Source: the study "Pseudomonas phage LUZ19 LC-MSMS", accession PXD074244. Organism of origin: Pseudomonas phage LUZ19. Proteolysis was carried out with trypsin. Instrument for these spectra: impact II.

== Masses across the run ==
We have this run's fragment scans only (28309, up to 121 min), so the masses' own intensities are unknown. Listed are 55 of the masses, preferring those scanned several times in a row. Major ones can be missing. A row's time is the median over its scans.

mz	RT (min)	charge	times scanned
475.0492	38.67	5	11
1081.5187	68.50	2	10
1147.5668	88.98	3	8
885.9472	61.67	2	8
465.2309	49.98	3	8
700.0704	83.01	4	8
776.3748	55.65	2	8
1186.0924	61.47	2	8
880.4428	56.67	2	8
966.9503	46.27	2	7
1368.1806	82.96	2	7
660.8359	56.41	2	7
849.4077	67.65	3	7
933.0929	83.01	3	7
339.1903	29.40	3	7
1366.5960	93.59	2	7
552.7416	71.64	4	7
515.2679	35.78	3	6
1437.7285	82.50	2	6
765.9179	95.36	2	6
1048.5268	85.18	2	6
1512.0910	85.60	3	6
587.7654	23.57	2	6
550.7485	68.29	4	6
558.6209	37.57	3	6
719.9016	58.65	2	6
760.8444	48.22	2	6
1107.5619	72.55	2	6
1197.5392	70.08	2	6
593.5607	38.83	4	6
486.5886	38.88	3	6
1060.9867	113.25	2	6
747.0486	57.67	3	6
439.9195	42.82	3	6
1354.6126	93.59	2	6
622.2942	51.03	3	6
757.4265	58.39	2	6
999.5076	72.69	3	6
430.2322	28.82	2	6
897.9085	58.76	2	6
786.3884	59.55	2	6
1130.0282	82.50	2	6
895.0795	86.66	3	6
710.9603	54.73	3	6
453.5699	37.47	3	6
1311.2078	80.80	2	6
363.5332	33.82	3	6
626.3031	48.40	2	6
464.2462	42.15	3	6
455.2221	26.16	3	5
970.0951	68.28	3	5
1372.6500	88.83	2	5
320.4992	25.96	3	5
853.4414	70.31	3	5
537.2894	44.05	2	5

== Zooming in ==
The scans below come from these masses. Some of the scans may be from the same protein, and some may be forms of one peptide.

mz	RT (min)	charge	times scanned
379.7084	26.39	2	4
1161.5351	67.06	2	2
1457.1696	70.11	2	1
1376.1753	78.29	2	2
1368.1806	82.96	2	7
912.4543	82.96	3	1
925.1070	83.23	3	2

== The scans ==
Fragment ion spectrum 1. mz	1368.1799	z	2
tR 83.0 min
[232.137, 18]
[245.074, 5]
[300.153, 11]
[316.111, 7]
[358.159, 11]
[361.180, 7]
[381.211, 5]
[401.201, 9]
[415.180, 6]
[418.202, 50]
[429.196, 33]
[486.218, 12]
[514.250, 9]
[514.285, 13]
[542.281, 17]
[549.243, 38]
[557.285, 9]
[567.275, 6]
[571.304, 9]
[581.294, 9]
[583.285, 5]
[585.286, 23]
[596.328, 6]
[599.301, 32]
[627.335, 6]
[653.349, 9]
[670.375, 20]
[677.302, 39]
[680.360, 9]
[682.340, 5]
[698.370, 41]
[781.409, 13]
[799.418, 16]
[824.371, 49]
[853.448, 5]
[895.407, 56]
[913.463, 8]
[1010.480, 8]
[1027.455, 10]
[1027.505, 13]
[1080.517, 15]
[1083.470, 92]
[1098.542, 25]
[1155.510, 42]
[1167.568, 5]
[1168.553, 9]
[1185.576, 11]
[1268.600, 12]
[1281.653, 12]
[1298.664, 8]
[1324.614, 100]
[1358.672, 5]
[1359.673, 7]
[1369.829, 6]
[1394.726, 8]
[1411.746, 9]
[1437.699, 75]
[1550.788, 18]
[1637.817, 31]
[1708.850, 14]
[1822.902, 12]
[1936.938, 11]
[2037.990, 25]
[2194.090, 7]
Assignment: LADELGVTNNASILGLAGMAFQMGEGR (confidence 0.99)
From: Internal virion protein (gp36, A9J7C3)
Peak assignments: 232.137 = y2, 300.153 = b3, 316.111 = int. ADE, 358.159 = int. DEL, 361.180 = y3, 401.201 = a4, 415.180 = int. DELG, 418.202 = y4, 429.196 = b4, 514.285 = a5, 542.281 = b5, 549.243 = y5, 571.304 = a6, 581.294 = b6-H2O, 599.301 = b6, 670.375 = a7, 677.302 = y6, 680.360 = b7-H2O, 698.370 = b7, 781.409 = b8-H2O, 799.418 = b8, 824.371 = y7, 895.407 = y8, 913.463 = b9, 1010.480 = b10-NH3, 1027.505 = b10, 1080.517 = b11-H2O, 1083.470 = y10, 1098.542 = b11, 1167.568 = b12-H2O, 1168.553 = b12-NH3, 1185.576 = b12, 1298.664 = b13, 1324.614 = y13, 1359.673 = p-NH3^2+, 1394.726 = b14-NH3, 1411.746 = b14, 1437.699 = y14, 1550.788 = y15, 1637.817 = y16, 1708.850 = y17, 1822.902 = y18, 1936.938 = y19, 2037.990 = y20, 2194.090 = y22

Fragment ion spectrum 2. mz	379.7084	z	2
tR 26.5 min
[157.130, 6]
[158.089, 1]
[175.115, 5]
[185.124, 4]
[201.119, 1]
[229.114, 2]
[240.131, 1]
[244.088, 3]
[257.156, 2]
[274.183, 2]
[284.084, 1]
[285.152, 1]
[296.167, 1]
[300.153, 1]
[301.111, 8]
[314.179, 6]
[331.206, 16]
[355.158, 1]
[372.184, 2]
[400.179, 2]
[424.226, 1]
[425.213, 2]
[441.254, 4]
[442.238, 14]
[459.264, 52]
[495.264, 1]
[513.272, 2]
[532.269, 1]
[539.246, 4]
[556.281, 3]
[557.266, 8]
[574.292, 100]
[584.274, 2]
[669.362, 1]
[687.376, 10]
Assignment: ALDQGVR (confidence 0.99)
From: Internal virion protein (gp36, A9J7C3)
Peak assignments: 157.130 = a2, 158.089 = y1-NH3, 175.115 = y1, 185.124 = b2, 229.114 = int. LD, 257.156 = y2-NH3, 274.183 = y2, 285.152 = int. QGV, 300.153 = b3, 301.111 = int. DQG, 314.179 = y3-NH3, 331.206 = y3, 400.179 = int. DQGV, 441.254 = y4-H2O, 442.238 = y4-NH3, 459.264 = y4, 556.281 = y5-H2O, 557.266 = y5-NH3, 574.292 = y5, 669.362 = y6-H2O, 687.376 = y6

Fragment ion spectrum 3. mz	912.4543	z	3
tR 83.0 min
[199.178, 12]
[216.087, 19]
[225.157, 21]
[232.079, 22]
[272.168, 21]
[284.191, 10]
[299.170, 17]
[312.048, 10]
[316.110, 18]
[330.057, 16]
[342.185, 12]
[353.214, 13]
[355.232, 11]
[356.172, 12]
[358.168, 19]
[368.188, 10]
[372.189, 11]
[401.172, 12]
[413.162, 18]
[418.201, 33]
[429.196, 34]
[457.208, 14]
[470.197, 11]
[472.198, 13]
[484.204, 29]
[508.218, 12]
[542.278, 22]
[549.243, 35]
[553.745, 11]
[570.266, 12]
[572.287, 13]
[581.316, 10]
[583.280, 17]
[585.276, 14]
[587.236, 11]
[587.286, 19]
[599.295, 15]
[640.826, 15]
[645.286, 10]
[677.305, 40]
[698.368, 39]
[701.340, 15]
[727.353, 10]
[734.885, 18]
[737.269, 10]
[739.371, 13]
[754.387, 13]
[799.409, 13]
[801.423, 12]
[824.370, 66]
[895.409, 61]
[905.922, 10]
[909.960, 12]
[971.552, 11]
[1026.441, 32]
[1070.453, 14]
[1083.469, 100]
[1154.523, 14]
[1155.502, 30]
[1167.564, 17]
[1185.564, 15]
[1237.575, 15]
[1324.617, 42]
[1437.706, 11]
Same neutral mass as scan 1, in a different charge state and at about the same time. The peaks in common include scan 1's y4, y5, y6, y7, y8, y10, y13 and y14.
Assignment: LADELGVTNNASILGLAGMAFQMGEGR (confidence 0.99)
From: Internal virion protein (gp36, A9J7C3)
Peak assignments: 299.170 = int. GLAG, 355.232 = int. LGLA, 372.189 = int. GVTN, 401.172 = y4-NH3, 418.201 = y4, 429.196 = b4, 542.278 = b5, 549.243 = y5, 599.295 = b6, 677.305 = y6, 698.368 = b7, 799.409 = b8, 824.370 = y7, 895.409 = y8, 1026.441 = y9, 1083.469 = y10, 1154.523 = y11, 1167.564 = b12-H2O, 1185.564 = b12, 1324.617 = y13, 1437.706 = y14

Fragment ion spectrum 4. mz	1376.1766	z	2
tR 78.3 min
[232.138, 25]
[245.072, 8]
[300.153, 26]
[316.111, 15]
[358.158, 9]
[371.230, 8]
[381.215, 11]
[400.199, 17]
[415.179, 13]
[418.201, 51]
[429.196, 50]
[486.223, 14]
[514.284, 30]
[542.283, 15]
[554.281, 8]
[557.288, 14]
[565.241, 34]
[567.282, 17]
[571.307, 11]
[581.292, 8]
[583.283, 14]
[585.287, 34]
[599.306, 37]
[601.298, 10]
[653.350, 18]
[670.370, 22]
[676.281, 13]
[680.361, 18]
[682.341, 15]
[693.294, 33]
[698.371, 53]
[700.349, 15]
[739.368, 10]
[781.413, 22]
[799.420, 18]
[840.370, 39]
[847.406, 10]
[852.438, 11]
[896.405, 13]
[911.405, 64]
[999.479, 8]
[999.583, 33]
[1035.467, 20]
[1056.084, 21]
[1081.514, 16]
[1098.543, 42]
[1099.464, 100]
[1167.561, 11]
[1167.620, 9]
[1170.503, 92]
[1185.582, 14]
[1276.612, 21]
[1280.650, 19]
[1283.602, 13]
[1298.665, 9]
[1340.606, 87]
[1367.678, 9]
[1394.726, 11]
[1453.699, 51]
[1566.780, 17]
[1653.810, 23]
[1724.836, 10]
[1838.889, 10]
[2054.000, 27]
Against scan 1, the neutral mass is about 15.99 Da heavier. Recurring here: scan 1's b6, b7, b8, b11, b12, b13, y2 and y4. Moved by the same mass: scan 1's y5 to 565.241, y6 to 693.294, y7 to 840.370, y8 to 911.405, y10 to 1099.464.
Assignment: LADELGVTNNASILGLAGMAFQM(ox)GEGR (confidence 0.99)
From: Internal virion protein (gp36, A9J7C3)
Peak assignments: 232.138 = y2, 300.153 = b3, 358.158 = int. DEL, 371.230 = int. LGVT, 400.199 = y4-H2O, 418.201 = y4, 429.196 = b4, 514.284 = a5, 542.283 = b5, 565.241 = y5, 571.307 = a6, 581.292 = b6-H2O, 599.306 = b6, 676.281 = y6-NH3, 680.361 = b7-H2O, 693.294 = y6, 698.371 = b7, 781.413 = b8-H2O, 799.420 = b8, 840.370 = y7, 847.406 = y8-CH4SO, 911.405 = y8, 1035.467 = y10-CH4SO, 1081.514 = b11-NH3, 1098.543 = b11, 1099.464 = y10, 1167.561 = b12-H2O, 1170.503 = y11, 1185.582 = b12, 1276.612 = y13-CH4SO, 1280.650 = b13-H2O, 1283.602 = y12, 1298.665 = b13, 1340.606 = y13, 1367.678 = p-NH3^2+, 1394.726 = b14-NH3, 1453.699 = y14, 1566.780 = y15, 1653.810 = y16, 1724.836 = y17, 1838.889 = y18, 2054.000 = y20

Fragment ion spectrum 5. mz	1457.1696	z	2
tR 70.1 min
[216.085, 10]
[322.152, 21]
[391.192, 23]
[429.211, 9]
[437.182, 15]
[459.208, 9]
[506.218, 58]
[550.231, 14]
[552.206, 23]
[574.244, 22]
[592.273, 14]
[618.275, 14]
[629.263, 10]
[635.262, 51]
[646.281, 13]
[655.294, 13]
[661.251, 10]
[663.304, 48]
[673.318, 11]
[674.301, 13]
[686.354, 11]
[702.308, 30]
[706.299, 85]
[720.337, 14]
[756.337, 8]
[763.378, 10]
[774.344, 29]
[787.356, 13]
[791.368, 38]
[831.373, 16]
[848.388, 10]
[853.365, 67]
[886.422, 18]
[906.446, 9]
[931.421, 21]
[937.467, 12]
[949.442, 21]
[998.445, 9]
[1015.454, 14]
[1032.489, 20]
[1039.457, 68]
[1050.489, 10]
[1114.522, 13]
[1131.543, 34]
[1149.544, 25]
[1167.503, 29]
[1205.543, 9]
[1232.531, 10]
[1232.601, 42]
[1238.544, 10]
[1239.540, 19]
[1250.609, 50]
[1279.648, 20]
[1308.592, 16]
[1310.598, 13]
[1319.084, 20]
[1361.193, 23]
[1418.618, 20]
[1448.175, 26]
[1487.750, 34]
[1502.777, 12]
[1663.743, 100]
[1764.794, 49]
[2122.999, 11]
Assignment: YLGSGNAGAGTTVTPEQAAQWFAEDTDR (confidence 0.99)
From: Internal virion protein (gp36, A9J7C3)
Peak assignments: 391.192 = y3, 506.218 = y4, 592.273 = b6, 635.262 = y5, 646.281 = b7-NH3, 663.304 = b7, 702.308 = b8-H2O, 706.299 = y6, 720.337 = b8, 763.378 = a9, 774.344 = b9-NH3, 791.368 = b9, 831.373 = b10-NH3, 848.388 = b10, 853.365 = y7, 931.421 = b11-H2O, 949.442 = b11, 1032.489 = b12-H2O, 1039.457 = y8, 1050.489 = b12, 1131.543 = b13-H2O, 1149.544 = b13, 1167.503 = y9, 1232.601 = b14-H2O, 1238.544 = y10, 1250.609 = b14, 1310.598 = y26-NH3^2+, 1319.084 = y26^2+, 1448.175 = p-H2O^2+, 1663.743 = y14, 1764.794 = y15, 2122.999 = y19

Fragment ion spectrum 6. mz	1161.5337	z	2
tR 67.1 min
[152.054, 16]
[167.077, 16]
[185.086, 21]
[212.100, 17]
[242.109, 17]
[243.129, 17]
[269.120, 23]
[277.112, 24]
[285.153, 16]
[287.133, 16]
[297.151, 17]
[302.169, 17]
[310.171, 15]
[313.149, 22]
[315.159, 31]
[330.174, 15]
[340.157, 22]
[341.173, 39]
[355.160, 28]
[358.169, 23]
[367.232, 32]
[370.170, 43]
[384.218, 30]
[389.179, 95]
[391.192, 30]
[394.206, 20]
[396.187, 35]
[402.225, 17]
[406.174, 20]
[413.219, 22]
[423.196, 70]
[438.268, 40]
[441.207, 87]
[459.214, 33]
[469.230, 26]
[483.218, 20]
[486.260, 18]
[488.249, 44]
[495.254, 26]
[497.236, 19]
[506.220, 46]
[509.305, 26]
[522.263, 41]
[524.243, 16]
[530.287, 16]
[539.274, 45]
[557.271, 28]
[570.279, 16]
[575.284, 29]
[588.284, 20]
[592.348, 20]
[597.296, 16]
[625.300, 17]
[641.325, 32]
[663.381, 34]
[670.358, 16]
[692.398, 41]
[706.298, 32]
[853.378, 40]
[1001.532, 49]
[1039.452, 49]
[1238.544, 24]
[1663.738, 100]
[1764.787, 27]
Compared with scan 5, the neutral mass is about 591.27 Da lighter. Recurring here: scan 5's y3, y4, y6, y7, y8, y10, y14 and y15. Shifted by that mass: scan 5's b11 to 358.169 (b5 here), b12 to 459.214 (b6 here).
Assignment: AGAGTTVTPEQAAQWFAEDTDR (confidence 0.90)
From: Internal virion protein (gp36, A9J7C3)
Peak assignments: 287.133 = int. GAGT, 302.169 = int. TTV, 330.174 = a5, 340.157 = b5-H2O, 355.160 = int. PEQ, 358.169 = b5, 391.192 = y3, 441.207 = b6-H2O, 459.214 = b6, 497.236 = int. PEQAA, 506.220 = y4, 641.325 = b8-H2O, 706.298 = y6, 853.378 = y7, 1039.452 = y8, 1238.544 = y10, 1663.738 = y14, 1764.787 = y15

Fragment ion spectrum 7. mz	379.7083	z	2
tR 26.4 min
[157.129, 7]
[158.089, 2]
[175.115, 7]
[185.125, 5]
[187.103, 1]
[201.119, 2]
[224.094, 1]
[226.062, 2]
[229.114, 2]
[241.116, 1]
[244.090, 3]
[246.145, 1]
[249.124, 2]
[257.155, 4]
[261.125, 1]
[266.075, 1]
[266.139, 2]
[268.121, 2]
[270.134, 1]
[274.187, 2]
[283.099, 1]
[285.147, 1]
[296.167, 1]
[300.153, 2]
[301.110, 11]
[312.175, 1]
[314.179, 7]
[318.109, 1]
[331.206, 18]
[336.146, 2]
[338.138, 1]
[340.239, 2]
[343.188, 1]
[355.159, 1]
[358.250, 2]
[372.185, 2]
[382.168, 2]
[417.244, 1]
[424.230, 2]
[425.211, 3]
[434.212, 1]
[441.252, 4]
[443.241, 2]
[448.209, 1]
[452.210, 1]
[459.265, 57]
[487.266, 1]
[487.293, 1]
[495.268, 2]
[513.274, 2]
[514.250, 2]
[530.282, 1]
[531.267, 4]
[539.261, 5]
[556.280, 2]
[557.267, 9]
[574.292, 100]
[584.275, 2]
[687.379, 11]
Same precursor as scan 2 and at about the same time. The peaks in common include that scan's b2, b3, y1, y2, y3, y4, y5 and y6.
Assignment: ALDQGVR (confidence 0.99)
From: Internal virion protein (gp36, A9J7C3)
Peak assignments: 158.089 = y1-NH3, 175.115 = y1, 185.125 = b2, 244.090 = int. DQ, 257.155 = y2-NH3, 274.187 = y2, 300.153 = b3, 301.110 = int. DQG, 314.179 = y3-NH3, 331.206 = y3, 441.252 = y4-H2O, 459.265 = y4, 556.280 = y5-H2O, 557.267 = y5-NH3, 574.292 = y5, 687.379 = y6

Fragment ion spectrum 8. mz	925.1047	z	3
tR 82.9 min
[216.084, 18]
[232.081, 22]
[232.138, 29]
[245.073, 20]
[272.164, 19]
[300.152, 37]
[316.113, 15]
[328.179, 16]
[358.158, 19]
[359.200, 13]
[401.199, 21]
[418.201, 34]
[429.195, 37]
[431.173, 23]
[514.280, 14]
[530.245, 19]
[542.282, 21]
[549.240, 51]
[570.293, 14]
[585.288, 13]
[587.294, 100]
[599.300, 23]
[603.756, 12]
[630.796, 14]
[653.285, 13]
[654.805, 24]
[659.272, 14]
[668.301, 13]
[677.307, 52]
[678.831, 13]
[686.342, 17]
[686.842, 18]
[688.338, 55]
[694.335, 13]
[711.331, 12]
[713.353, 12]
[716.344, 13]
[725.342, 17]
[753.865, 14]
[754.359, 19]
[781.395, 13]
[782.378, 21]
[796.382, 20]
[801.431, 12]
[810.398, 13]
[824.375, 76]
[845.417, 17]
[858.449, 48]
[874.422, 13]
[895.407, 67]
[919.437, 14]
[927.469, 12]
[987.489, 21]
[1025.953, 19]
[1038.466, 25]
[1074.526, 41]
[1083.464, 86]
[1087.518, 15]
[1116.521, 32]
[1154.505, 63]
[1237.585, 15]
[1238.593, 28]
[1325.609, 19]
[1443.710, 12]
Assignment: unidentified

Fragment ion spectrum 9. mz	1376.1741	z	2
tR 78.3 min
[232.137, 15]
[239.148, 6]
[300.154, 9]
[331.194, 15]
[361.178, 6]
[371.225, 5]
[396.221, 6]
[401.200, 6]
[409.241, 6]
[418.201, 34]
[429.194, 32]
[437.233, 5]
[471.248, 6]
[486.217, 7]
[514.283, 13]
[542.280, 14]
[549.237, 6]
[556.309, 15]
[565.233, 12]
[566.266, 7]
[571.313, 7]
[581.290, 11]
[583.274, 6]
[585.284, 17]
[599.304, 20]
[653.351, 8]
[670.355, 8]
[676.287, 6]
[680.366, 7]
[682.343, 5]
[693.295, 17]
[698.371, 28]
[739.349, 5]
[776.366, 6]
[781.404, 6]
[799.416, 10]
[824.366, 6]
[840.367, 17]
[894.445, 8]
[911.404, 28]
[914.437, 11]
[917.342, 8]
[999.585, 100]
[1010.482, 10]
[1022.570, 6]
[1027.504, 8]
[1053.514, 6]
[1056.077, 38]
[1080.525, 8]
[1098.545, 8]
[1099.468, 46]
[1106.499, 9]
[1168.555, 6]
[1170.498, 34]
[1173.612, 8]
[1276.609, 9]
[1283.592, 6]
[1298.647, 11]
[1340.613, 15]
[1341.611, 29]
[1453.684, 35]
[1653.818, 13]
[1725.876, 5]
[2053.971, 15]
The same precursor as scan 4 and at about the same time. The peaks in common include scan 4's y8, y10, y11, y12, y13, y14, y16 and y20.
Assignment: LADELGVTNNASILGLAGMAFQM(ox)GEGR (confidence 0.99)
From: Internal virion protein (gp36, A9J7C3)
Peak assignments: 232.137 = y2, 300.154 = b3, 361.178 = y3, 371.225 = int. LGVT, 401.200 = a4, 418.201 = y4, 429.194 = b4, 514.283 = a5, 542.280 = b5, 565.233 = y5, 581.290 = b6-H2O, 599.304 = b6, 680.366 = b7-H2O, 693.295 = y6, 698.371 = b7, 776.366 = y7-CH4SO, 781.404 = b8-H2O, 799.416 = b8, 840.367 = y7, 911.404 = y8, 1010.482 = b10-NH3, 1027.504 = b10, 1080.525 = b11-H2O, 1098.545 = b11, 1099.468 = y10, 1106.499 = y11-CH4SO, 1168.555 = b12-NH3, 1170.498 = y11, 1276.609 = y13-CH4SO, 1283.592 = y12, 1298.647 = b13, 1340.613 = y13, 1453.684 = y14, 1653.818 = y16, 2053.971 = y20

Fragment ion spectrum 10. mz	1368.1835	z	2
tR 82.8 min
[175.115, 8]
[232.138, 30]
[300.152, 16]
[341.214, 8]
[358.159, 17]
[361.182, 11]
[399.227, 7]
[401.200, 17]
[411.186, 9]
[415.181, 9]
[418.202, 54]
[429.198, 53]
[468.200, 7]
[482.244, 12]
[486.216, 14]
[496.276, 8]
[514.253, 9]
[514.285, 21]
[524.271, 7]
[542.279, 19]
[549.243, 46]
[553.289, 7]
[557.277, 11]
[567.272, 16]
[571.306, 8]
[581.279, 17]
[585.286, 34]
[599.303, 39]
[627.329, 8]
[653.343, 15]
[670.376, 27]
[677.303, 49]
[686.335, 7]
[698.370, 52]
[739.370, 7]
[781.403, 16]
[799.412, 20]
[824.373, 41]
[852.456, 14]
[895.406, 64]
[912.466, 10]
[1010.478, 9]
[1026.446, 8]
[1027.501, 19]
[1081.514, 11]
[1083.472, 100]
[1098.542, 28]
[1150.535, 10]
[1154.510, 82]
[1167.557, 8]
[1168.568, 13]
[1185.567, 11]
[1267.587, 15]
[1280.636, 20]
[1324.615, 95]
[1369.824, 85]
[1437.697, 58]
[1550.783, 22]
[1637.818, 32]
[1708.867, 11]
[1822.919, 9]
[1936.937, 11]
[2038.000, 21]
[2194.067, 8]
Same precursor as scan 1 and at about the same time. The peaks in common include that scan's y14, y15, y16, y17, y18, y19, y20 and y22.
Assignment: LADELGVTNNASILGLAGMAFQMGEGR (confidence 0.99)
From: Internal virion protein (gp36, A9J7C3)
Peak assignments: 232.138 = y2, 300.152 = b3, 358.159 = int. DEL, 361.182 = y3, 401.200 = a4, 411.186 = b4-H2O, 415.181 = int. DELG, 418.202 = y4, 429.198 = b4, 514.285 = a5, 524.271 = b5-H2O, 542.279 = b5, 549.243 = y5, 571.306 = a6, 599.303 = b6, 670.376 = a7, 677.303 = y6, 698.370 = b7, 781.403 = b8-H2O, 799.412 = b8, 824.373 = y7, 895.406 = y8, 1010.478 = b10-NH3, 1026.446 = y9, 1027.501 = b10, 1081.514 = b11-NH3, 1083.472 = y10, 1098.542 = b11, 1154.510 = y11, 1167.557 = b12-H2O, 1185.567 = b12, 1267.587 = y12, 1280.636 = b13-H2O, 1324.615 = y13, 1437.697 = y14, 1550.783 = y15, 1637.818 = y16, 1708.867 = y17, 1822.919 = y18, 1936.937 = y19, 2038.000 = y20, 2194.067 = y22

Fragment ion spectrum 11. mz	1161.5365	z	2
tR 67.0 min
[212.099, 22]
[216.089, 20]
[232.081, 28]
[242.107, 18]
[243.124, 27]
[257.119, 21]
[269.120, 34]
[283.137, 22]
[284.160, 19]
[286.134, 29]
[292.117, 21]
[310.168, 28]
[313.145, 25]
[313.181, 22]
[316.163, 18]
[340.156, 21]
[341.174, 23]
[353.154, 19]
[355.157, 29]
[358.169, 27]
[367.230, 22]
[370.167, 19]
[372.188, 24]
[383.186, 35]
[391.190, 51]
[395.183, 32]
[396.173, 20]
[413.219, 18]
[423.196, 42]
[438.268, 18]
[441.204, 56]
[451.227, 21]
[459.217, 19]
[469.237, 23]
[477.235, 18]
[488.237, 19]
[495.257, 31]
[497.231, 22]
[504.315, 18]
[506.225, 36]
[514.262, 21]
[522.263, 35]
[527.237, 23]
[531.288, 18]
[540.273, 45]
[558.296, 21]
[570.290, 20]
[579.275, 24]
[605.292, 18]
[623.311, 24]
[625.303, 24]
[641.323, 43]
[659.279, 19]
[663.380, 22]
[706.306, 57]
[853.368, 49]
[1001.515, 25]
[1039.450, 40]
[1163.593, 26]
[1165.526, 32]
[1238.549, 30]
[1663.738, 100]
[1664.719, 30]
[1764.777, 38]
Same precursor as scan 6 and at about the same time. Recurring here: scan 6's y3, y4, y6, y7, y8, y10, y14 and y15.
Assignment: AGAGTTVTPEQAAQWFAEDTDR (confidence 0.99)
From: Internal virion protein (gp36, A9J7C3)
Peak assignments: 257.119 = b4, 340.156 = b5-H2O, 358.169 = b5, 391.190 = y3, 441.204 = b6-H2O, 459.217 = b6, 506.225 = y4, 540.273 = b7-H2O, 558.296 = b7, 641.323 = b8-H2O, 706.306 = y6, 853.368 = y7, 1039.450 = y8, 1238.549 = y10, 1663.738 = y14, 1764.777 = y15

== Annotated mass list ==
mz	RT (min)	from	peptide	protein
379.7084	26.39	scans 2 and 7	ALDQGVR	gp36
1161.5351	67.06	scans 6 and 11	AGAGTTVTPEQAAQWFAEDTDR	gp36
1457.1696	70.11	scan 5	YLGSGNAGAGTTVTPEQAAQWFAEDTDR	gp36
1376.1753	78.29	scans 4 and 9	LADELGVTNNASILGLAGMAFQM(ox)GEGR	gp36
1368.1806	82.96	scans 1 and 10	LADELGVTNNASILGLAGMAFQMGEGR	gp36
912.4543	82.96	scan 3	LADELGVTNNASILGLAGMAFQMGEGR	gp36
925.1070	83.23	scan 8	not assigned	-

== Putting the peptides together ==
- Scans 1, 2, 3, 4, 5, 6, 7, 9, 10 and 11: 4 peptides of Internal virion protein (gp36, A9J7C3). These scans cover residues 773-834 of its 898 residues.